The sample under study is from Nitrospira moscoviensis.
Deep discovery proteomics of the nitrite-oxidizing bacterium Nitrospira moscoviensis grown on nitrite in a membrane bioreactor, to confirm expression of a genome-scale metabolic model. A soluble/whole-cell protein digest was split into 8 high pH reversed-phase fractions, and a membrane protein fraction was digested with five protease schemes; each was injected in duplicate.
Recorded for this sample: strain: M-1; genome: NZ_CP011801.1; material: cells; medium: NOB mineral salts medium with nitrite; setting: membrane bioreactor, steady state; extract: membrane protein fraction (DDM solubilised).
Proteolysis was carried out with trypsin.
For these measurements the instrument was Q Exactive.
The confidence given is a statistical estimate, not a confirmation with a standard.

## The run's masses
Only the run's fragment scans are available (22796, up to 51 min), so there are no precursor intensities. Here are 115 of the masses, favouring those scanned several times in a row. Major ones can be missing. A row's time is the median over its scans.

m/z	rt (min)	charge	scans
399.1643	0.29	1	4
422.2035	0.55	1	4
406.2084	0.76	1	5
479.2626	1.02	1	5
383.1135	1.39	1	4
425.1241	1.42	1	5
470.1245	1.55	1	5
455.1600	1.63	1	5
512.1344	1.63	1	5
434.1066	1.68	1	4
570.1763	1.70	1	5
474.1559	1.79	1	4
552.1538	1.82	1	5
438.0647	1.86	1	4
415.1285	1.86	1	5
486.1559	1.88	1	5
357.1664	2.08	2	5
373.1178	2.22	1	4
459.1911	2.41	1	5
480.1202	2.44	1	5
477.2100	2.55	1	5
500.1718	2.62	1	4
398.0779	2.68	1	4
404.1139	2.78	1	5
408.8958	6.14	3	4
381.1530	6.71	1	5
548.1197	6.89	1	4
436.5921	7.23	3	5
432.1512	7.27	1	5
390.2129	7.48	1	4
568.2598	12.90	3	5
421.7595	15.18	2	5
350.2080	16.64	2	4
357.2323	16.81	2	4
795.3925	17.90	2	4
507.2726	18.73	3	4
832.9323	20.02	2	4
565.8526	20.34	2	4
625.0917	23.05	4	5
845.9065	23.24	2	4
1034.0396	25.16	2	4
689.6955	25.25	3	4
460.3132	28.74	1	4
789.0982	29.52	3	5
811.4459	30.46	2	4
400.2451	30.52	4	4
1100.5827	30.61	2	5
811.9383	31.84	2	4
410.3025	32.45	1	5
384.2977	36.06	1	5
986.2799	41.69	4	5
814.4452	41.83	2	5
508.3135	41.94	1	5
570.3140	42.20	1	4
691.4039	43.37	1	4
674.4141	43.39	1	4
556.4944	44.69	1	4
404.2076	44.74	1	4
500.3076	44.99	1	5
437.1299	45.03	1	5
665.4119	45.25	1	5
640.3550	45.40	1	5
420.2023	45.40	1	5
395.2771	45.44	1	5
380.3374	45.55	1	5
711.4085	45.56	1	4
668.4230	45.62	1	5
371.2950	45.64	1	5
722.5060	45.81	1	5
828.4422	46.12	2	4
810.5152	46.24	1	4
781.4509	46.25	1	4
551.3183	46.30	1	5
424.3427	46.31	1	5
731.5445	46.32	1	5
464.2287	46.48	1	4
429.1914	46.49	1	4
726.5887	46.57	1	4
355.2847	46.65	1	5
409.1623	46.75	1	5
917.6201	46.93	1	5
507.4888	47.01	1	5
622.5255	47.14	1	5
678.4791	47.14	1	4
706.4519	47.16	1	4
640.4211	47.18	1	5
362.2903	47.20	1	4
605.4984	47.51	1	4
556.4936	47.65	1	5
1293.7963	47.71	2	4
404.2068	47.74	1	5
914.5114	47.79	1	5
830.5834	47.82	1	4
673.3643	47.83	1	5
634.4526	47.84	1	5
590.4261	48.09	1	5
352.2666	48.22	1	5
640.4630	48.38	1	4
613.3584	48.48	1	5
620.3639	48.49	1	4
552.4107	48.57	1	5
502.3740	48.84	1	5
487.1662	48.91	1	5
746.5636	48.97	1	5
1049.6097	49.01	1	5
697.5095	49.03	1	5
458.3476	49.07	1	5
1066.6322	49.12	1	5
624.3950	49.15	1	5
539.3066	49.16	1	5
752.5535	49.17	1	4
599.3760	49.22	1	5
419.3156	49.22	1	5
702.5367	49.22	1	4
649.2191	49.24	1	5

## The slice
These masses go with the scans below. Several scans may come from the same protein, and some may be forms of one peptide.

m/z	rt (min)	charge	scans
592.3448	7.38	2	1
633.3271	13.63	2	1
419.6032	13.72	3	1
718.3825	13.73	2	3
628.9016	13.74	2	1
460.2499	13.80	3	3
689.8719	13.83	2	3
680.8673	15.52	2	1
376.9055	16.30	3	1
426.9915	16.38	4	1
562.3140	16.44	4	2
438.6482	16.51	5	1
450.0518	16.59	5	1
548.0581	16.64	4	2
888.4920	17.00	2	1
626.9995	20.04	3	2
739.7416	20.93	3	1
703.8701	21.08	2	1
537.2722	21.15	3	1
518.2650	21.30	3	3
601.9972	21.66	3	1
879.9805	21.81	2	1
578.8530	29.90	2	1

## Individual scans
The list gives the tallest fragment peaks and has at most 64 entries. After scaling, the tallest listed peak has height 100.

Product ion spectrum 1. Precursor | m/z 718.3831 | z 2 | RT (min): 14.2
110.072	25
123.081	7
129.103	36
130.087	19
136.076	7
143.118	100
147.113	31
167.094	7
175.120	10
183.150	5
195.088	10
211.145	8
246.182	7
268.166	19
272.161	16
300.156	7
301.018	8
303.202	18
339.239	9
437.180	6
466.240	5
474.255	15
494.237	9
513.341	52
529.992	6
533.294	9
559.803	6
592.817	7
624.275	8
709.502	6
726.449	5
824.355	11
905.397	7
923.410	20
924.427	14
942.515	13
Labelled peaks: 147.113 -> y1 +K, 246.182 -> y2 +V, 303.202 -> y3 +G, 513.341 -> y5 +PI, 726.449 -> y7 +NV, 300.156 -> b2 +(cam)-IE, 494.237 -> b4 +GH, 824.355 -> b7 +TDN, 129.103 -> y1-H2O, 130.087 -> y1-NH3, 559.803 -> y11-H2O(2+), 143.118 -> a1, 272.161 -> a2, 466.240 -> a4, 167.094 -> internal GH-CO, 183.150 -> internal PI-CO, 195.088 -> internal GH, 211.145 -> internal PI, 268.166 -> internal PIG, 110.072 -> imm. H
Top candidate: (cam)-IEGHTDNVPIGVK
Conf.: medium, 65%
Alternative assignments: IEGH(cam)TDNVPIGVK [very low, 5%]; IE(cam)GHTDNVPIGVK [very low, 5%]
Source protein: OmpA-like domain-containing protein (NITMOv2_2507, A0A0K2GD97), if the peptide is right

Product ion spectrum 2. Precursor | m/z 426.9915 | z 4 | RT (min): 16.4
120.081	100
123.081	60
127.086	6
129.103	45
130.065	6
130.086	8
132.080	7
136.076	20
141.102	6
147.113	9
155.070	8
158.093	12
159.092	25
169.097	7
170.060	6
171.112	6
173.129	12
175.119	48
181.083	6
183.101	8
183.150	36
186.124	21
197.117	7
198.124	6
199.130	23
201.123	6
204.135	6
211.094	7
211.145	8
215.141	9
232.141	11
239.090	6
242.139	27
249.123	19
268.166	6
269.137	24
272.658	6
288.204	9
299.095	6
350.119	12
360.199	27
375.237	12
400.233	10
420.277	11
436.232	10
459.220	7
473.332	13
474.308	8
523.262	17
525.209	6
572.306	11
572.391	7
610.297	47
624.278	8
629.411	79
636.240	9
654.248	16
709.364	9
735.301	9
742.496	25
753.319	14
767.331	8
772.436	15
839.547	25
Labelled peaks: 175.119 -> y1 +R, 288.204 -> y2 +L, 572.391 -> y4 +VK(cam), 629.411 -> y5 +G, 742.496 -> y6 +I, 839.547 -> y7 +P, 420.277 -> y7(2+), 767.331 -> b7, 158.093 -> y1-NH3, 215.141 -> a2, 268.166 -> internal PIG
Top candidate: IEGHTDNVPIGVK(cam)LR
Conf.: medium, 75%
Source protein: OmpA-like domain-containing protein (NITMOv2_2507, A0A0K2GD97), if the peptide is right

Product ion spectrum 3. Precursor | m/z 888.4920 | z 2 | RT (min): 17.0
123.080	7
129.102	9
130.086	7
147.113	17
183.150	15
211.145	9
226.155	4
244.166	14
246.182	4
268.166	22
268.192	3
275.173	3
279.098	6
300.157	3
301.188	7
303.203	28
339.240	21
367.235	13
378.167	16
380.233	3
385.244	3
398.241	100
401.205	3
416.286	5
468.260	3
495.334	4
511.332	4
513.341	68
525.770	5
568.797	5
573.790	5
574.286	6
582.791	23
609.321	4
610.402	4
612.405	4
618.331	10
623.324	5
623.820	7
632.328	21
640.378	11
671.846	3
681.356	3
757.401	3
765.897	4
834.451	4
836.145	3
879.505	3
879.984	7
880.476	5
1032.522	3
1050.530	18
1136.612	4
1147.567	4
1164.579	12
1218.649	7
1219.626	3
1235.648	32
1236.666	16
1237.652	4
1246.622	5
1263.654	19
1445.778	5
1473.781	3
Labelled peaks: 147.113 -> y1 +K, 246.182 -> y2 +V, 303.203 -> y3 +G, 416.286 -> y4 +I, 513.341 -> y5 +P, 612.405 -> y6 +V, 1136.612 -> y11, 568.797 -> y11(2+), 511.332 -> b4, 640.378 -> b5 +E, 834.451 -> b7 +GH, 468.260 -> b8(2+) +T, 1050.530 -> b9 +D, 525.770 -> b9(2+), 1164.579 -> b10 +N, 582.791 -> b10(2+), 1263.654 -> b11 +V, 632.328 -> b11(2+), 1473.781 -> b13 +PI, 765.897 -> b14(2+) +G, 129.102 -> y1-H2O, 130.086 -> y1-NH3, 681.356 -> y13-NH3(2+), 380.233 -> b3-H2O, 1032.522 -> b9-H2O, 1147.567 -> b10-NH3, 573.790 -> b10-H2O(2+), 574.286 -> b10-NH3(2+), 1246.622 -> b11-NH3, 623.324 -> b11-H2O(2+), 623.820 -> b11-NH3(2+), 671.846 -> b12-H2O(2+), 757.401 -> b14-NH3(2+), 1235.648 -> a11, 1445.778 -> a13, 879.984 -> parent-NH3(2+), 183.150 -> internal PI-CO, 211.145 -> internal PI, 268.166 -> internal PIG, 300.157 -> internal IEG, 367.235 -> internal VPIG
Top candidate: QIRIEGHTDNVPIGVK
Conf.: high, 99%
Source protein: OmpA-like domain-containing protein (NITMOv2_2507, A0A0K2GD97)

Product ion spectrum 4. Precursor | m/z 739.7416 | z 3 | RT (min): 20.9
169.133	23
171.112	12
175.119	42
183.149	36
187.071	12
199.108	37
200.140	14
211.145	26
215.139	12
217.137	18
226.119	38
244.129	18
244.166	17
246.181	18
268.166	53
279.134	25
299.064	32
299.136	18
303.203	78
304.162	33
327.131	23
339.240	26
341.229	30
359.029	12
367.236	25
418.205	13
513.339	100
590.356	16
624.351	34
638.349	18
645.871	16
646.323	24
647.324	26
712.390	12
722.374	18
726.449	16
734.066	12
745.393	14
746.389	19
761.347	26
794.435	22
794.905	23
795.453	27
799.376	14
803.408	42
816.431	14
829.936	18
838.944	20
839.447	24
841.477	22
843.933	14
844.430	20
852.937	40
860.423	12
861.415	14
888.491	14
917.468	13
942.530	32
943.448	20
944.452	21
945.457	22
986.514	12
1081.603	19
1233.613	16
Labelled peaks: 246.181 -> y2 +VK, 303.203 -> y3 +G, 513.339 -> y5 +PI, 726.449 -> y7 +NV, 841.477 -> y8 +D, 942.530 -> y9 +T, 888.491 -> y16(2+), 199.108 -> b2 +(fo)-VA, 1081.603 -> b9, 638.349 -> b11(2+) +GH, 746.389 -> b13(2+) +TD, 803.408 -> b14(2+) +N, 852.937 -> b15(2+) +V, 986.514 -> b18(2+) +PIG, 843.933 -> b15-H2O(2+), 844.430 -> b15-NH3(2+), 171.112 -> a2, 734.066 -> parent-NH3(3+), 268.166 -> internal PIG, 367.236 -> internal VPIG
Top candidate: (fo)-VADKQIRIEGHTDNVPIGVK
Conf.: low, 40%
Alternative assignments: VADK(fo)QIRIEGHTDNVPIGVK [very low, 10%]
Source protein: OmpA-like domain-containing protein (NITMOv2_2507, A0A0K2GD97), if the peptide is right

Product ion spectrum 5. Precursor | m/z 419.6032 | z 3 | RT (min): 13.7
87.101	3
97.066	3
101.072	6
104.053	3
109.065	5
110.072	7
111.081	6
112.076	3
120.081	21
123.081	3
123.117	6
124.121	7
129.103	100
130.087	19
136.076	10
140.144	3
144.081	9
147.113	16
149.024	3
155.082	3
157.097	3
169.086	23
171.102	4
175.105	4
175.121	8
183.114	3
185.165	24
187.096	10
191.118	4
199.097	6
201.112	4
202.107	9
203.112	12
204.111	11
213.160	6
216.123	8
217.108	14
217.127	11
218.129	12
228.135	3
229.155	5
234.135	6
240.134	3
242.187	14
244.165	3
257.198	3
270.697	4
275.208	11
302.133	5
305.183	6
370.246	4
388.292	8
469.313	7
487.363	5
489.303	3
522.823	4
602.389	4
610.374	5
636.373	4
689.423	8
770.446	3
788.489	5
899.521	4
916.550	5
Labelled peaks: 147.113 -> y1 +K, 275.208 -> y2 +K, 388.292 -> y3 +L, 487.363 -> y4 +V, 602.389 -> y5 +D, 689.423 -> y6 +S, 788.489 -> y7 +V, 916.550 -> y8 +Q, 522.823 -> y9(2+) +K, 213.160 -> b2 +VL, 469.313 -> b4 +KQ, 770.446 -> b7 +VSD, 129.103 -> y1-H2O, 130.087 -> y1-NH3, 257.198 -> y2-H2O, 899.521 -> y8-NH3, 185.165 -> a2, 302.133 -> internal VSD, 370.246 -> internal LKQ, 101.072 -> imm. Q
Top candidate: VLKQVSDVLKK
Conf.: high, 99%
Source protein: OmpA-like domain-containing protein (NITMOv2_2507, A0A0K2GD97)

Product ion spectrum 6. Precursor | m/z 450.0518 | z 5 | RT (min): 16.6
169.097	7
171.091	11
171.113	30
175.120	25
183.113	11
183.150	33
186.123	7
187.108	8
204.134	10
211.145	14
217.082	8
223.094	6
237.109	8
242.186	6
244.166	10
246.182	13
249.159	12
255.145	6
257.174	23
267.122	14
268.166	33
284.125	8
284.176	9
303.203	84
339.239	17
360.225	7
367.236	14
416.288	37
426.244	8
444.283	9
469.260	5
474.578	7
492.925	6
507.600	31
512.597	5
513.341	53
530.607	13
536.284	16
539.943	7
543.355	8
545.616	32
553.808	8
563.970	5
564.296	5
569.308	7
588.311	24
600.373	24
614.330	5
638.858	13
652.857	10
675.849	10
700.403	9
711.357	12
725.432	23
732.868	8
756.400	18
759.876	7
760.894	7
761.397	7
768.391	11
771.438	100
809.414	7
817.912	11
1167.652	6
Labelled peaks: 246.182 -> y2 +VK, 303.203 -> y3 +G, 416.288 -> y4 +I, 513.341 -> y5 +P, 257.174 -> y5(2+), 171.113 -> b2 +VA, 1167.652 -> b10, 652.857 -> b11(2+) +H, 469.260 -> b12(3+) +T, 760.894 -> b13(2+) +D, 507.600 -> b13(3+), 817.912 -> b14(2+) +N, 545.616 -> b14(3+), 426.244 -> b7-NH3(2+), 268.166 -> internal PIG, 367.236 -> internal VPIG, 761.397 -> b13(2+) 13C
Top candidate: VADK(cam)QIRIEGHTDNVPIGVK
Conf.: very low, 35%
Alternative assignments: VAD(cam)KQIRIEGHTDNVPIGVK [very low, 10%]; VADKQIRIE(cam)GHTDNVPIGVK [very low, 10%]; (cam)-VADKQIRIEGHTDNVPIGVK [very low, 10%]
Source protein: OmpA-like domain-containing protein (NITMOv2_2507, A0A0K2GD97), if the peptide is right

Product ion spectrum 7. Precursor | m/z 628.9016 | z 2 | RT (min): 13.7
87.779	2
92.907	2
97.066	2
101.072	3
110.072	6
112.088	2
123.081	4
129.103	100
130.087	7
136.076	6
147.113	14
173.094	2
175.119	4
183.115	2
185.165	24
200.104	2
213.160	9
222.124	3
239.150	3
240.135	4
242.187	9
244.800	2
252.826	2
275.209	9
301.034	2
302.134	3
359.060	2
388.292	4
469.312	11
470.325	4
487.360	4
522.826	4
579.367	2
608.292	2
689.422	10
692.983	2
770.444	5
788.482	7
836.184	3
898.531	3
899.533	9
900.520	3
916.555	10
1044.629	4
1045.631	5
Same neutral mass as scan 5, in a different charge state and at about the same time. The peaks in common include that scan's y1, y2, y3, y4, y6, y7, y8 and y9(2+).
Labelled peaks: 147.113 -> y1 +K, 275.209 -> y2 +K, 388.292 -> y3 +L, 487.360 -> y4 +V, 689.422 -> y6 +SD, 788.482 -> y7 +V, 916.555 -> y8 +Q, 1044.629 -> y9 +K, 522.826 -> y9(2+), 579.367 -> y10(2+) +L, 213.160 -> b2 +VL, 469.312 -> b4 +KQ, 770.444 -> b7 +VSD, 129.103 -> y1-H2O, 130.087 -> y1-NH3, 898.531 -> y8-H2O, 899.533 -> y8-NH3, 185.165 -> a2, 242.187 -> internal LK, 302.134 -> internal VSD, 101.072 -> imm. Q, 1045.631 -> y9 13C
Top candidate: VLKQVSDVLKK
Conf.: high, 99%
Source protein: OmpA-like domain-containing protein (NITMOv2_2507, A0A0K2GD97)

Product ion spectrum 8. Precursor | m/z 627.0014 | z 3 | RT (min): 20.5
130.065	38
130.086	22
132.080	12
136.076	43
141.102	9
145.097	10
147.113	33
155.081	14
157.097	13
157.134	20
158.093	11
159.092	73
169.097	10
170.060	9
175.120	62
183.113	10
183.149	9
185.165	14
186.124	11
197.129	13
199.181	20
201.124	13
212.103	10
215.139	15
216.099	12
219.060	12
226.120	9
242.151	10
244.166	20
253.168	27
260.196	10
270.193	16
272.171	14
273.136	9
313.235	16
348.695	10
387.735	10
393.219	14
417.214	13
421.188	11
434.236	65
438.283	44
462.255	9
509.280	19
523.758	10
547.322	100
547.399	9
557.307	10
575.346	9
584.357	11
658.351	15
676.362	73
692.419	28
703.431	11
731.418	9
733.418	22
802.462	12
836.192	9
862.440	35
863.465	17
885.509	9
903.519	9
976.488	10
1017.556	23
Labelled peaks: 175.120 -> y1 +R, 434.236 -> y4 +STA, 547.322 -> y5 +L, 676.362 -> y6 +E, 862.440 -> y7 +W, 976.488 -> y8 +N, 270.193 -> b2 +LR, 584.357 -> b4 +EK(cam), 731.418 -> b5 +F, 802.462 -> b6 +A, 903.519 -> b7 +T, 1017.556 -> b8 +N, 509.280 -> b8(2+), 158.093 -> y1-NH3, 417.214 -> y4-NH3, 658.351 -> y6-H2O, 253.168 -> b2-NH3, 393.219 -> b6-NH3(2+), 885.509 -> b7-H2O, 703.431 -> a5, 183.113 -> internal LS-H2O, 201.124 -> internal LS, 216.099 -> internal TN, 159.092 -> imm. W
Top candidate: LREK(cam)FATNWELSTAR
Conf.: low, 55%
Alternative assignments: LRE(cam)KFATNWELSTAR [very low, 15%]
Source protein: OmpA-like domain-containing protein (NITMOv2_2507, A0A0K2GD97), if the peptide is right

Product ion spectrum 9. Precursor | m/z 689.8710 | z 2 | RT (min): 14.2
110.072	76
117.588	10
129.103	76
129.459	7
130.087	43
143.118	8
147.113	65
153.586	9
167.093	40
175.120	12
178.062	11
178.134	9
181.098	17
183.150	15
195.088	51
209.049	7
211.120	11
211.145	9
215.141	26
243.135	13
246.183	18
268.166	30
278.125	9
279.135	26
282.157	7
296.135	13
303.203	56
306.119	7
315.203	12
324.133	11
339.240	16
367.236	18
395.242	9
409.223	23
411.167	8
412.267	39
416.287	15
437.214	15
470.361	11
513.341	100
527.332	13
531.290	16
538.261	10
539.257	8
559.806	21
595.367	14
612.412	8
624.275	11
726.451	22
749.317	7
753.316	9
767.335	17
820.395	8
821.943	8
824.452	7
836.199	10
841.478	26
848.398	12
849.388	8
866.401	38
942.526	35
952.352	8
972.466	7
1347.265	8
Compared with scan 3, the neutral mass is about 397.24 Da lighter. Shared peaks include that scan's y1, y2, y3, y4, y5 and y6. Shifted by that mass: that scan's b5 to 243.135 (b2 here), b7 to 437.214 (b4 here), b10 to 767.335 (b7 here), b11 to 866.401 (b8 here).
Labelled peaks: 147.113 -> y1 +K, 246.183 -> y2 +V, 303.203 -> y3 +G, 416.287 -> y4 +I, 513.341 -> y5 +P, 612.412 -> y6 +V, 726.451 -> y7 +N, 841.478 -> y8 +D, 942.526 -> y9 +T, 243.135 -> b2 +IE, 437.214 -> b4 +GH, 538.261 -> b5 +T, 767.335 -> b7 +DN, 866.401 -> b8 +V, 129.103 -> y1-H2O, 130.087 -> y1-NH3, 824.452 -> y8-NH3, 531.290 -> y10-H2O(2+), 559.806 -> y11-H2O(2+), 749.317 -> b7-H2O, 848.398 -> b8-H2O, 215.141 -> a2, 409.223 -> a4, 167.093 -> internal GH-CO, 183.150 -> internal PI-CO, 195.088 -> internal GH, 211.145 -> internal PI, 268.166 -> internal PIG, 278.125 -> internal GHT-H2O, 296.135 -> internal GHT, 306.119 -> internal EGH-H2O, 324.133 -> internal EGH, 367.236 -> internal VPIG, 110.072 -> imm. H
Top candidate: IEGHTDNVPIGVK
Conf.: high, 99%
Source protein: OmpA-like domain-containing protein (NITMOv2_2507, A0A0K2GD97)

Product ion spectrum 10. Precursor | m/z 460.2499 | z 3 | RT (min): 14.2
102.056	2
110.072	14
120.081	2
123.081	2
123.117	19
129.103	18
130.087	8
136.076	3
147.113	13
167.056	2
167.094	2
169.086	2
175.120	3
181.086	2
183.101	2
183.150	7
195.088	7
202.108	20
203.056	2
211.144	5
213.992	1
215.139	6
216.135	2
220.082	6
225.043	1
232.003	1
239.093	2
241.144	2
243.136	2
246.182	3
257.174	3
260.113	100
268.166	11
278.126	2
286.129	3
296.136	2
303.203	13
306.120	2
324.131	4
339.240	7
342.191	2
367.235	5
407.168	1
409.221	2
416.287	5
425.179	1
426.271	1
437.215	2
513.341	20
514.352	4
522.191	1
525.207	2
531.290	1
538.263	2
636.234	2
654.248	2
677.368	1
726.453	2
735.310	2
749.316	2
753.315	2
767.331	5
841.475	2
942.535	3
Same neutral mass as scan 9, at another charge and at about the same time. Shared peaks include scan 9's y1, y2, y3, y4, y5, y7, y8 and y9.
Labelled peaks: 147.113 -> y1 +K, 246.182 -> y2 +V, 303.203 -> y3 +G, 416.287 -> y4 +I, 513.341 -> y5 +P, 257.174 -> y5(2+), 726.453 -> y7 +NV, 841.475 -> y8 +D, 942.535 -> y9 +T, 243.136 -> b2 +IE, 437.215 -> b4 +GH, 538.263 -> b5 +T, 767.331 -> b7 +DN, 129.103 -> y1-H2O, 130.087 -> y1-NH3, 531.290 -> y10-H2O(2+), 749.316 -> b7-H2O, 215.139 -> a2, 409.221 -> a4, 268.166 -> internal PIG, 278.126 -> internal GHT-H2O, 296.136 -> internal GHT, 306.120 -> internal EGH-H2O, 324.131 -> internal EGH, 367.235 -> internal VPIG, 425.179 -> internal EGHT, 102.056 -> imm. E, 110.072 -> imm. H
Top candidate: IEGHTDNVPIGVK
Conf.: high, 99%
Source protein: OmpA-like domain-containing protein (NITMOv2_2507, A0A0K2GD97)

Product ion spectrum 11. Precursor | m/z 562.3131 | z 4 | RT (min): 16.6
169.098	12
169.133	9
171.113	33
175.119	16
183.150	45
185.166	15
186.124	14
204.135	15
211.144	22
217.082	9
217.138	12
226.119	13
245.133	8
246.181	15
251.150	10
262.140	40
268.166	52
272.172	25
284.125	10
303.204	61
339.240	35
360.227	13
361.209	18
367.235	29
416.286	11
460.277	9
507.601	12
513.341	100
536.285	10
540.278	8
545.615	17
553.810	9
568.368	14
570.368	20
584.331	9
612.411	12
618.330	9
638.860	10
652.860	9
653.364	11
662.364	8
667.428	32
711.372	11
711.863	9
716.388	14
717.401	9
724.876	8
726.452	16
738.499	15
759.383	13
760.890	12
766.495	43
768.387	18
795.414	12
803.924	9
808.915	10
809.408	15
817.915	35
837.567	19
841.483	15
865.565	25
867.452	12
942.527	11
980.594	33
Labelled peaks: no ion series assigned
Top candidate: none found

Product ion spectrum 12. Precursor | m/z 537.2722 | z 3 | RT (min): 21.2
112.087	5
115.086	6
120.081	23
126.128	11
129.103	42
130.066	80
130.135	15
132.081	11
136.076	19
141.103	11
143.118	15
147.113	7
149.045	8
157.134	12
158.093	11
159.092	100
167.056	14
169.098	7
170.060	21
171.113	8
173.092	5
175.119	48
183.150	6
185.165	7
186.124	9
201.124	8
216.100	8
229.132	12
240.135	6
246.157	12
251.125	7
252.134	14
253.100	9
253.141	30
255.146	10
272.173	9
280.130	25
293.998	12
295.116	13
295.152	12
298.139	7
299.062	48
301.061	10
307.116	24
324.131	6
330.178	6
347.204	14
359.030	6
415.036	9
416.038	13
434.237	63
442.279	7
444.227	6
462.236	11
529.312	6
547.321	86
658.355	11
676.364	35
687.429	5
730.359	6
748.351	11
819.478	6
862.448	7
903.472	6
Labelled peaks: 175.119 -> y1 +R, 246.157 -> y2 +A, 347.204 -> y3 +T, 434.237 -> y4 +S, 547.321 -> y5 +L, 676.364 -> y6 +E, 862.448 -> y7 +W, 462.236 -> b3 +(cam)-EKF, 158.093 -> y1-NH3, 229.132 -> y2-NH3, 330.178 -> y3-NH3, 529.312 -> y5-H2O, 658.355 -> y6-H2O, 298.139 -> b2-NH3, 444.227 -> b3-H2O, 730.359 -> b6-H2O, 173.092 -> internal AT, 201.124 -> internal LS, 216.100 -> internal TN, 112.087 -> imm. R-NH3, 120.081 -> imm. F, 159.092 -> imm. W
Top candidate: (cam)-EKFATNWELSTAR
Conf.: low, 45%
Alternative assignments: EK(cam)FATNWELSTAR [very low, 20%]; E(cam)KFATNWELSTAR [very low, 5%]
Source protein: OmpA-like domain-containing protein (NITMOv2_2507, A0A0K2GD97), if the peptide is right

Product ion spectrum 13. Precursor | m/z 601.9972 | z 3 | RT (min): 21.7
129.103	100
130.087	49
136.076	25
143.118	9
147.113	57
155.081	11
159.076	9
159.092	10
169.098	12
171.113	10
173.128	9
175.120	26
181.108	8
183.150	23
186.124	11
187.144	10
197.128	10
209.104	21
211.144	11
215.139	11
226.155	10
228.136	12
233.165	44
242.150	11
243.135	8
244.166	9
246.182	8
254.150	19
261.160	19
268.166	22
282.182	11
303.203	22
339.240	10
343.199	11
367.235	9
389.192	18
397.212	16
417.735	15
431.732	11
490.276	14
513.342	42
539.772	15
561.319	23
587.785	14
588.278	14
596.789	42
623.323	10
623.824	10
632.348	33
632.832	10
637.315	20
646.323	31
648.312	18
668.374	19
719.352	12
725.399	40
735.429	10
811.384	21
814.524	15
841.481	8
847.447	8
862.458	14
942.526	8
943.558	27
Compared with scan 3, the neutral mass is about 28.00 Da heavier. Recurring here: scan 3's y1, y2, y3 and y5. Shifted by that mass, divided by the ion's charge: scan 3's b5 to 668.374, b7 to 862.458, b9(2+) to 539.772, b10(2+) to 596.789, b11(2+) to 646.323.
Labelled peaks: 147.113 -> y1 +K, 246.182 -> y2 +V, 303.203 -> y3 +G, 513.342 -> y5 +PI, 841.481 -> y8 +DNV, 942.526 -> y9 +T, 668.374 -> b5, 725.399 -> b6 +G, 862.458 -> b7 +H, 431.732 -> b7(2+), 539.772 -> b9(2+) +TD, 596.789 -> b10(2+) +N, 646.323 -> b11(2+) +V, 129.103 -> y1-H2O, 130.087 -> y1-NH3, 587.785 -> b10-H2O(2+), 588.278 -> b10-NH3(2+), 637.315 -> b11-H2O(2+), 242.150 -> a2, 268.166 -> internal PIG, 367.235 -> internal VPIG
Top candidate: (fo)-QIRIEGHTDNVPIGVK
Conf.: medium, 80%
Source protein: OmpA-like domain-containing protein (NITMOv2_2507, A0A0K2GD97), if the peptide is right

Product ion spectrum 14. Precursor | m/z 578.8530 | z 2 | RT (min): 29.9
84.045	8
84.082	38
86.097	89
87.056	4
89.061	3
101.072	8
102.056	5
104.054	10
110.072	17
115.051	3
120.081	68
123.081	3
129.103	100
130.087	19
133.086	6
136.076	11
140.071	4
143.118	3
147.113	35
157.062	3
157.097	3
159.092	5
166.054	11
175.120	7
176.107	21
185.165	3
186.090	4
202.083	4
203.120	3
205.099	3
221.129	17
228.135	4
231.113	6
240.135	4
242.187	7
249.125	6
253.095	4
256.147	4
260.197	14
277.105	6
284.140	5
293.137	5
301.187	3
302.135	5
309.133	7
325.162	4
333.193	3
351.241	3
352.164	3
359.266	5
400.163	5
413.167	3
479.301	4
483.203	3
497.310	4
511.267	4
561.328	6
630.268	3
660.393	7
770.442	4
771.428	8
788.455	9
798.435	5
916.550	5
Labelled peaks: 147.113 -> y1 +K, 260.197 -> y2 +L, 359.266 -> y3 +V, 561.328 -> y5 +SD, 660.393 -> y6 +V, 788.455 -> y7 +Q, 916.550 -> y8 +K, 497.310 -> b4, 798.435 -> b7 +VSD, 129.103 -> y1-H2O, 130.087 -> y1-NH3, 242.187 -> y2-H2O, 770.442 -> y7-H2O, 771.428 -> y7-NH3, 351.241 -> b3-H2O, 479.301 -> b4-H2O, 302.135 -> internal VSD, 84.045 -> imm. Q-NH3, 84.082 -> imm. K-NH3, 86.097 -> imm. L/I, 101.072 -> imm. Q
Top candidate: (fo)-VLKQVSDVLK
Conf.: fairly high, 90%
Source protein: OmpA-like domain-containing protein (NITMOv2_2507, A0A0K2GD97)

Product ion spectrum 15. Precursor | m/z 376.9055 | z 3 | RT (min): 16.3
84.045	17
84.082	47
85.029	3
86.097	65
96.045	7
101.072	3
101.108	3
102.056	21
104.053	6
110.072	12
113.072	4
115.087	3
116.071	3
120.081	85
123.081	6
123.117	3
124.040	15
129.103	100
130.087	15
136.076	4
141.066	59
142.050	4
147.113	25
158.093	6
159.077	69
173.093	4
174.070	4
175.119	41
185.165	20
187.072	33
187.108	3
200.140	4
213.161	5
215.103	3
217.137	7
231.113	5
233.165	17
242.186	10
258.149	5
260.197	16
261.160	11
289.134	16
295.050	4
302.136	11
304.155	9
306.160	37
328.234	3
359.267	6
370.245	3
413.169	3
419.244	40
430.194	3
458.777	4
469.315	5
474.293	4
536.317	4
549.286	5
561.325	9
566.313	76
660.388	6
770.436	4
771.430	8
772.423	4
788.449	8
Compared with scan 14, this peptide measures about 28.00 Da lighter. The peaks in common include that scan's y1, y2, y3, y5, y6 and y7. Shifted by that mass: that scan's b4 to 469.315, b7 to 770.436.
Labelled peaks: 147.113 -> y1 +K, 260.197 -> y2 +L, 359.267 -> y3 +V, 474.293 -> y4 +D, 561.325 -> y5 +S, 660.388 -> y6 +V, 788.449 -> y7 +Q, 458.777 -> y8(2+) +K, 213.161 -> b2 +VL, 469.315 -> b4 +KQ, 770.436 -> b7 +VSD, 129.103 -> y1-H2O, 130.087 -> y1-NH3, 242.186 -> y2-H2O, 771.430 -> y7-NH3, 185.165 -> a2, 84.045 -> imm. Q-NH3, 84.082 -> imm. K-NH3, 86.097 -> imm. L/I, 101.072 -> imm. Q, 101.108 -> imm. K
Top candidate: VLKQVSDVLK
Conf.: high, 99%
Source protein: OmpA-like domain-containing protein (NITMOv2_2507, A0A0K2GD97)

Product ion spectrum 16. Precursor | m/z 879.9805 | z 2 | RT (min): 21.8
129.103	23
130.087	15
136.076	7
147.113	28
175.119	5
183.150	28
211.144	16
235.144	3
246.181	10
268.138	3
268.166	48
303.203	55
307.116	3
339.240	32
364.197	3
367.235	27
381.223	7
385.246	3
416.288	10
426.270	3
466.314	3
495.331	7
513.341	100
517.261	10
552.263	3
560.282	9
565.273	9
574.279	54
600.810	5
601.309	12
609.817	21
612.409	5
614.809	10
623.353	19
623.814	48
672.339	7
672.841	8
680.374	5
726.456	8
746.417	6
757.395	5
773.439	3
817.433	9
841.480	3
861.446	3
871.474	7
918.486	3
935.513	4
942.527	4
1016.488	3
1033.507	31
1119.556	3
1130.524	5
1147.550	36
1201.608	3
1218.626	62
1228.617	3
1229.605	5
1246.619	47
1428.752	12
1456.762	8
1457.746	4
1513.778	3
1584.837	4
Relative to scan 3, this peptide measures about 17.02 Da lighter. The peaks in common include scan 3's y1, y2, y3, y4, y5 and y6. Shifted by that mass, divided by the ion's charge: that scan's b5 to 623.353, b7 to 817.433, b9 to 1033.507, b9(2+) to 517.261, b10 to 1147.550.
Labelled peaks: 147.113 -> y1 +K, 246.181 -> y2 +V, 303.203 -> y3 +G, 416.288 -> y4 +I, 513.341 -> y5 +P, 612.409 -> y6 +V, 726.456 -> y7 +N, 841.480 -> y8 +D, 942.527 -> y9 +T, 381.223 -> b3 +(pyro)-QIR, 623.353 -> b5 +IE, 680.374 -> b6 +G, 817.433 -> b7 +H, 918.486 -> b8 +T, 1033.507 -> b9 +D, 517.261 -> b9(2+), 1147.550 -> b10 +N, 574.279 -> b10(2+), 1246.619 -> b11 +V, 623.814 -> b11(2+), 672.339 -> b12(2+) +P, 1456.762 -> b13 +I, 1513.778 -> b14 +G, 757.395 -> b14(2+), 129.103 -> y1-H2O, 130.087 -> y1-NH3, 364.197 -> b3-NH3, 1016.488 -> b9-NH3, 1130.524 -> b10-NH3, 565.273 -> b10-H2O(2+), 1228.617 -> b11-H2O, 614.809 -> b11-H2O(2+), 1119.556 -> a10, 1218.626 -> a11, 1428.752 -> a13, 871.474 -> parent-NH3(2+), 183.150 -> internal PI-CO, 211.144 -> internal PI, 268.166 -> internal PIG, 367.235 -> internal VPIG, 672.841 -> b12(2+) 13C
Top candidate: (pyro)-QIRIEGHTDNVPIGVK
Conf.: high, 99%
Source protein: OmpA-like domain-containing protein (NITMOv2_2507, A0A0K2GD97)

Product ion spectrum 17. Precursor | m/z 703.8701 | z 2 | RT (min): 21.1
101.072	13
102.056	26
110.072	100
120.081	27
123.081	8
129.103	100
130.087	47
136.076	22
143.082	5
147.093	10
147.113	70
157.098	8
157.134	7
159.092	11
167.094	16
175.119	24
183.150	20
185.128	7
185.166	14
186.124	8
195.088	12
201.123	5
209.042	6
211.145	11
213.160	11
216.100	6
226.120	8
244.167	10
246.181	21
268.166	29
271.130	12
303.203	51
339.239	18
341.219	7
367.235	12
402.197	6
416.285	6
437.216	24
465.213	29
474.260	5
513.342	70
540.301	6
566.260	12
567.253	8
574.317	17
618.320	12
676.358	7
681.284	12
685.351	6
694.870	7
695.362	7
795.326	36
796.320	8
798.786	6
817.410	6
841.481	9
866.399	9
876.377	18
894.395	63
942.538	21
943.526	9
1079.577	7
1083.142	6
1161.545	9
Against scan 10, this peptide measures about 28.00 Da heavier. Shared peaks include scan 10's y1, y2, y3, y4, y5, y8 and y9. Shifted by that mass: that scan's b2 to 271.130, b4 to 465.213, b5 to 566.260, b7 to 795.326.
Labelled peaks: 147.113 -> y1 +K, 246.181 -> y2 +V, 303.203 -> y3 +G, 416.285 -> y4 +I, 513.342 -> y5 +P, 841.481 -> y8 +DNV, 942.538 -> y9 +T, 1079.577 -> y10 +H, 540.301 -> y10(2+), 271.130 -> b2 +(fo)-IE, 465.213 -> b4 +GH, 566.260 -> b5 +T, 681.284 -> b6 +D, 795.326 -> b7 +N, 894.395 -> b8 +V, 1161.545 -> b11 +PIG, 129.103 -> y1-H2O, 130.087 -> y1-NH3, 876.377 -> b8-H2O, 437.216 -> a4, 866.399 -> a8, 694.870 -> parent-H2O(2+), 695.362 -> parent-NH3(2+), 157.098 -> internal GV, 167.094 -> internal GH-CO, 183.150 -> internal PI-CO, 195.088 -> internal GH, 211.145 -> internal PI, 268.166 -> internal PIG, 367.235 -> internal VPIG, 102.056 -> imm. E, 110.072 -> imm. H
Top candidate: (fo)-IEGHTDNVPIGVK
Conf.: fairly high, 90%
Source protein: OmpA-like domain-containing protein (NITMOv2_2507, A0A0K2GD97)

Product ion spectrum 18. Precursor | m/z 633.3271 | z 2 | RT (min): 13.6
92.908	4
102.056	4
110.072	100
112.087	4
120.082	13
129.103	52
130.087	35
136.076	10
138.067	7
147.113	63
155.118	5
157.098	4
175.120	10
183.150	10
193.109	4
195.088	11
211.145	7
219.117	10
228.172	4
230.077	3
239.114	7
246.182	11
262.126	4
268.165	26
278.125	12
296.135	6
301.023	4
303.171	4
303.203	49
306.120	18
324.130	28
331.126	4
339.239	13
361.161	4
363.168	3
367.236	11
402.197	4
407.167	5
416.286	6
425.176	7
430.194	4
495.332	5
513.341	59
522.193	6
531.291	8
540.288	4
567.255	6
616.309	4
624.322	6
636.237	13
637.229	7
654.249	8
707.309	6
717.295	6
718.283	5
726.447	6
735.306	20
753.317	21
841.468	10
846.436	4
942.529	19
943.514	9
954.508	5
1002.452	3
Against scan 9, the neutral mass is about 113.09 Da lighter. Shared peaks include that scan's y1, y2, y3, y4, y5, y7, y8 and y9. Shifted by that mass: that scan's b4 to 324.130 (b3 here), b5 to 425.176 (b4 here), b7 to 654.249 (b6 here), b8 to 753.317 (b7 here).
Labelled peaks: 147.113 -> y1 +K, 246.182 -> y2 +V, 303.203 -> y3 +G, 416.286 -> y4 +I, 513.341 -> y5 +P, 726.447 -> y7 +NV, 841.468 -> y8 +D, 942.529 -> y9 +T, 540.288 -> y10(2+) +H, 324.130 -> b3 +EGH, 425.176 -> b4 +T, 654.249 -> b6 +DN, 753.317 -> b7 +V, 129.103 -> y1-H2O, 130.087 -> y1-NH3, 228.172 -> y2-H2O, 531.291 -> y10-H2O(2+), 306.120 -> b3-H2O, 407.167 -> b4-H2O, 522.193 -> b5-H2O, 636.237 -> b6-H2O, 637.229 -> b6-NH3, 735.306 -> b7-H2O, 1002.452 -> b10-H2O, 102.056 -> a1, 296.135 -> a3, 624.322 -> parent-H2O(2+), 157.098 -> internal GV, 183.150 -> internal PI-CO, 195.088 -> internal GH, 211.145 -> internal PI, 230.077 -> internal DN, 239.114 -> internal HT, 268.165 -> internal PIG, 331.126 -> internal TDN, 367.236 -> internal VPIG, 430.194 -> internal TDNV, 110.072 -> imm. H
Top candidate: EGHTDNVPIGVK
Conf.: high, 99%
Source protein: OmpA-like domain-containing protein (NITMOv2_2507, A0A0K2GD97)

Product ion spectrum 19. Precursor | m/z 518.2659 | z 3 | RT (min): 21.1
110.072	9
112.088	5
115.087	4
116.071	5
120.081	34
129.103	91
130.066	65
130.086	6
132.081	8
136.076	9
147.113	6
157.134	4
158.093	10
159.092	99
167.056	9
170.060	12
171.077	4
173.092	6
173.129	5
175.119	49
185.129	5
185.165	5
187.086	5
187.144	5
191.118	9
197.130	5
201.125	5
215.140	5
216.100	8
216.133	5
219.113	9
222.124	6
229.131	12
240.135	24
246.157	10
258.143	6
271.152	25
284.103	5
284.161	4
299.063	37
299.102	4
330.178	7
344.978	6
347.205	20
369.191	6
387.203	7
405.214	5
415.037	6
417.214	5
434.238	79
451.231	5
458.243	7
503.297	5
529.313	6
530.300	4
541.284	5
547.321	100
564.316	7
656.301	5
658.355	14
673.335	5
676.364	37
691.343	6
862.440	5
Labelled peaks: 175.119 -> y1 +R, 246.157 -> y2 +A, 347.205 -> y3 +T, 434.238 -> y4 +S, 547.321 -> y5 +L, 676.364 -> y6 +E, 862.440 -> y7 +W, 258.143 -> b2 +EK, 405.214 -> b3 +F, 691.343 -> b6 +ATN, 158.093 -> y1-NH3, 229.131 -> y2-NH3, 330.178 -> y3-NH3, 417.214 -> y4-NH3, 529.313 -> y5-H2O, 530.300 -> y5-NH3, 658.355 -> y6-H2O, 240.135 -> b2-H2O, 387.203 -> b3-H2O, 458.243 -> b4-H2O, 673.335 -> b6-H2O, 173.092 -> internal AT, 173.129 -> internal LS-CO, 191.118 -> internal FA-CO, 201.125 -> internal LS, 216.100 -> internal TN, 219.113 -> internal FA, 112.088 -> imm. R-NH3, 120.081 -> imm. F, 159.092 -> imm. W
Top candidate: EKFATNWELSTAR
Conf.: high, 99%
Source protein: OmpA-like domain-containing protein (NITMOv2_2507, A0A0K2GD97)

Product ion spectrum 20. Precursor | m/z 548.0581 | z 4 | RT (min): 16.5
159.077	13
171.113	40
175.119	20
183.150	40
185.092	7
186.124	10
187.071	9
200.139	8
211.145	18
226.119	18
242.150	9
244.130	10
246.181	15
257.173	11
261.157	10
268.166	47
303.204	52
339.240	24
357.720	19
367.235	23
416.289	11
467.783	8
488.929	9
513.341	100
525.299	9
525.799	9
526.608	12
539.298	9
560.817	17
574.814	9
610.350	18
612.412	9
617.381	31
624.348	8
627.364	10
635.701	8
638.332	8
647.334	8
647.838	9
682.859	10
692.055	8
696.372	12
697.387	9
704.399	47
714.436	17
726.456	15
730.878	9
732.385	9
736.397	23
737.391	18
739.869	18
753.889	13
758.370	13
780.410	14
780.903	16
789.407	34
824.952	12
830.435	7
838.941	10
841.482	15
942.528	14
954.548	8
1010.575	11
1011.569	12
Compared with scan 3, this peptide measures about 413.23 Da heavier. Recurring here: scan 3's y2, y3, y4, y5 and y6. Shifted by that mass, divided by the ion's charge: scan 3's b9(2+) to 732.385 (b13(2+) here), b10(2+) to 789.407 (b14(2+) here), b11(2+) to 838.941 (b15(2+) here).
Labelled peaks: 246.181 -> y2 +VK, 303.204 -> y3 +G, 416.289 -> y4 +I, 513.341 -> y5 +P, 257.173 -> y5(2+), 612.412 -> y6 +V, 726.456 -> y7 +N, 841.482 -> y8 +D, 942.528 -> y9 +T, 697.387 -> y19(3+), 171.113 -> b2 +VA, 624.348 -> b11(2+), 732.385 -> b13(2+) +TD, 789.407 -> b14(2+) +N, 526.608 -> b14(3+), 838.941 -> b15(2+) +V, 780.410 -> b14-H2O(2+), 830.435 -> b15-NH3(2+), 268.166 -> internal PIG, 367.235 -> internal VPIG
Top candidate: VADKQIRIEGHTDNVPIGVK
Conf.: high, 99%
Source protein: OmpA-like domain-containing protein (NITMOv2_2507, A0A0K2GD97)

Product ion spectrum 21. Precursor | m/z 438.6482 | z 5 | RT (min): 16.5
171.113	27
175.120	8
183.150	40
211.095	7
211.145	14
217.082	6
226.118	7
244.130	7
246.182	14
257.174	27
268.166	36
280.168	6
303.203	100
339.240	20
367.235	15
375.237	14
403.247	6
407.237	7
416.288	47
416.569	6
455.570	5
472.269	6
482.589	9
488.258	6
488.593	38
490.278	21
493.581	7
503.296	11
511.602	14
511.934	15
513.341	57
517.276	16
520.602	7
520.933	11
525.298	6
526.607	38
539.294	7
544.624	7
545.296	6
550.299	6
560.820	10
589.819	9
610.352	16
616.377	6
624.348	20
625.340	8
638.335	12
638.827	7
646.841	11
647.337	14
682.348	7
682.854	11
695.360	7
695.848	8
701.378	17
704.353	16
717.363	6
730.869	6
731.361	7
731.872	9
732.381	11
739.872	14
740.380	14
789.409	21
Same neutral mass as scan 20, in a different charge state and at about the same time. Shared peaks include scan 20's b13(2+), b14(2+), b14(3+), y2, y3, y4, y5 and y5(2+).
Labelled peaks: 246.182 -> y2 +VK, 303.203 -> y3 +G, 416.288 -> y4 +I, 513.341 -> y5 +P, 257.174 -> y5(2+), 171.113 -> b2 +VA, 624.348 -> b11(2+), 416.569 -> b11(3+), 732.381 -> b13(2+) +TD, 488.593 -> b13(3+), 789.409 -> b14(2+) +N, 526.607 -> b14(3+), 183.150 -> internal PI-CO, 211.145 -> internal PI, 217.082 -> internal TD, 244.130 -> internal DK, 268.166 -> internal PIG, 367.235 -> internal VPIG
Top candidate: VADKQIRIEGHTDNVPIGVK
Conf.: fairly high, 90%
Source protein: OmpA-like domain-containing protein (NITMOv2_2507, A0A0K2GD97)
Apparently also in the isolation window: RVFSPNLQTVR, 3+, precursor 439.59. Ions: 175.120 -> y1, 375.237 -> y3, 403.247 -> b3, 490.278 -> b4, 503.296 -> y4, 616.377 -> y5, 701.378 -> b6

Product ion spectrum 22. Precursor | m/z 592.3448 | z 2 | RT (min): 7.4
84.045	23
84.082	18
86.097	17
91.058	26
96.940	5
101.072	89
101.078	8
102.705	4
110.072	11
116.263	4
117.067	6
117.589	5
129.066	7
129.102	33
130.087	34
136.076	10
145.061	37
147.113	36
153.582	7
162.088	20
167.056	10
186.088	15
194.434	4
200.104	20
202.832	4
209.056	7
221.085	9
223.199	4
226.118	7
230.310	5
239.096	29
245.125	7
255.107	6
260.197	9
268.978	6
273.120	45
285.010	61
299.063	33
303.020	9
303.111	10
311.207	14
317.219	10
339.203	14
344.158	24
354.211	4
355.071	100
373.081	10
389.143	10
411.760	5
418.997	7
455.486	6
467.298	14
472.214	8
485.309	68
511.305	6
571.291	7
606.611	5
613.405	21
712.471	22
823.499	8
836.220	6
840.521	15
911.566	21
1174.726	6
Labelled peaks: 147.113 -> y1 +K, 260.197 -> y2 +L, 317.219 -> y3 +G, 485.309 -> y5 +PA, 613.405 -> y6 +K, 712.471 -> y7 +V, 911.566 -> y9 +AQ, 145.061 -> b2 +SG, 273.120 -> b3 +Q, 344.158 -> b4 +A, 472.214 -> b5 +Q, 129.102 -> y1-H2O, 130.087 -> y1-NH3, 823.499 -> y8-NH3, 255.107 -> b3-H2O, 117.067 -> a2, 245.125 -> a3, 226.118 -> internal PAG, 339.203 -> internal PAGL, 84.045 -> imm. Q-NH3, 84.082 -> imm. K-NH3, 86.097 -> imm. L/I, 101.072 -> imm. Q
Top candidate: SGQAQVKPAGLK
Conf.: high, 99%
Source protein: OmpA-like domain-containing protein (NITMOv2_2507, A0A0K2GD97)

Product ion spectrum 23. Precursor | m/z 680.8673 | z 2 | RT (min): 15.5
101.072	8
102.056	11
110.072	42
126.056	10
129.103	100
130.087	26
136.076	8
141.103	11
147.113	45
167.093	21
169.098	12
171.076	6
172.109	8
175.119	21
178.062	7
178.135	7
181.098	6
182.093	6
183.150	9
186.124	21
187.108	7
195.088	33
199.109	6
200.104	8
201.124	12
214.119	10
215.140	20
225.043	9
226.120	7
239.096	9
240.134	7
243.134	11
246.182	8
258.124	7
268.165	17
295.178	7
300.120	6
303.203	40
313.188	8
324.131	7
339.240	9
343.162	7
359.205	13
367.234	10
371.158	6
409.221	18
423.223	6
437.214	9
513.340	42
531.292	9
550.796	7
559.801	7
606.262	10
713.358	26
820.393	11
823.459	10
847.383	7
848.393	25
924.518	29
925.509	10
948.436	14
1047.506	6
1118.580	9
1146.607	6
Against scan 9, the neutral mass is about 18.01 Da lighter. Shared peaks include scan 9's b2, b4, y1, y2, y3 and y5. Moved by the same mass: that scan's b8 to 848.393, y8 to 823.459, y9 to 924.518.
Labelled peaks: 147.113 -> y1 +K, 246.182 -> y2 +V, 303.203 -> y3 +G, 513.340 -> y5 +PI, 823.459 -> y8 +D(-h2o)NV, 924.518 -> y9 +T, 531.292 -> y10(2+) +H, 559.801 -> y11(2+) +G, 243.134 -> b2 +IE, 437.214 -> b4 +GH, 848.393 -> b8, 129.103 -> y1-H2O, 130.087 -> y1-NH3, 550.796 -> y11-H2O(2+), 215.140 -> a2, 409.221 -> a4, 820.393 -> a8, 268.165 -> internal PIG, 324.131 -> internal EGH, 367.234 -> internal VPIG, 102.056 -> imm. E, 110.072 -> imm. H
Top candidate: IEGHTD(-h2o)NVPIGVK
Conf.: medium, 80%
Alternative assignments: IEGHT(-h2o)DNVPIGVK [very low, 10%]
Source protein: OmpA-like domain-containing protein (NITMOv2_2507, A0A0K2GD97)

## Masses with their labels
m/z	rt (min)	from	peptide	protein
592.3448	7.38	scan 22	SGQAQVKPAGLK	OmpA-like domain-containing protein (A0A0K2GD97)
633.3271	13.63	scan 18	EGHTDNVPIGVK	OmpA-like domain-containing protein (A0A0K2GD97)
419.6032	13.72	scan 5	VLKQVSDVLKK	OmpA-like domain-containing protein (A0A0K2GD97)
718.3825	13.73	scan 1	(cam)-IEGHTDNVPIGVK (uncertain)	OmpA-like domain-containing protein (A0A0K2GD97), if the peptide is right
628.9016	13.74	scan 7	VLKQVSDVLKK	OmpA-like domain-containing protein (A0A0K2GD97)
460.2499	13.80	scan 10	IEGHTDNVPIGVK	OmpA-like domain-containing protein (A0A0K2GD97)
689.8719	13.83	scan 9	IEGHTDNVPIGVK	OmpA-like domain-containing protein (A0A0K2GD97)
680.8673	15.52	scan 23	IEGHTD(-h2o)NVPIGVK (site uncertain)	OmpA-like domain-containing protein (A0A0K2GD97)
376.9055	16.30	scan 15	VLKQVSDVLK	OmpA-like domain-containing protein (A0A0K2GD97)
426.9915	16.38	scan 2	IEGHTDNVPIGVK(cam)LR (uncertain)	OmpA-like domain-containing protein (A0A0K2GD97), if the peptide is right
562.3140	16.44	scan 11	unlabelled	-
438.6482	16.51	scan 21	VADKQIRIEGHTDNVPIGVK	OmpA-like domain-containing protein (A0A0K2GD97)
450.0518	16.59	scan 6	VADK(cam)QIRIEGHTDNVPIGVK (only a guess)	OmpA-like domain-containing protein (A0A0K2GD97), if the peptide is right
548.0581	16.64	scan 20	VADKQIRIEGHTDNVPIGVK	OmpA-like domain-containing protein (A0A0K2GD97)
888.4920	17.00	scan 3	QIRIEGHTDNVPIGVK	OmpA-like domain-containing protein (A0A0K2GD97)
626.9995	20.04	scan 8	LREK(cam)FATNWELSTAR (uncertain)	OmpA-like domain-containing protein (A0A0K2GD97), if the peptide is right
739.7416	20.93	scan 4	(fo)-VADKQIRIEGHTDNVPIGVK (only a guess)	OmpA-like domain-containing protein (A0A0K2GD97), if the peptide is right
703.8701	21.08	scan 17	(fo)-IEGHTDNVPIGVK	OmpA-like domain-containing protein (A0A0K2GD97)
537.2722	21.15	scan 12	(cam)-EKFATNWELSTAR (only a guess)	OmpA-like domain-containing protein (A0A0K2GD97), if the peptide is right
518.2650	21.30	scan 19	EKFATNWELSTAR	OmpA-like domain-containing protein (A0A0K2GD97)
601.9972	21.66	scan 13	(fo)-QIRIEGHTDNVPIGVK (uncertain)	OmpA-like domain-containing protein (A0A0K2GD97), if the peptide is right
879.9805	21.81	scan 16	(pyro)-QIRIEGHTDNVPIGVK	OmpA-like domain-containing protein (A0A0K2GD97)
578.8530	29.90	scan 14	(fo)-VLKQVSDVLK	OmpA-like domain-containing protein (A0A0K2GD97)

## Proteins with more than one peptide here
- Scans 3, 5, 7, 9, 10, 14, 15, 16, 17, 18, 19, 20, 21, 22 and 23: 8 peptides of OmpA-like domain-containing protein (NITMOv2_2507, A0A0K2GD97). These scans cover residues 394-436 and 439-451 of its 513 residues. Scans 1, 2, 4, 6, 8, 12 and 13 may belong here too.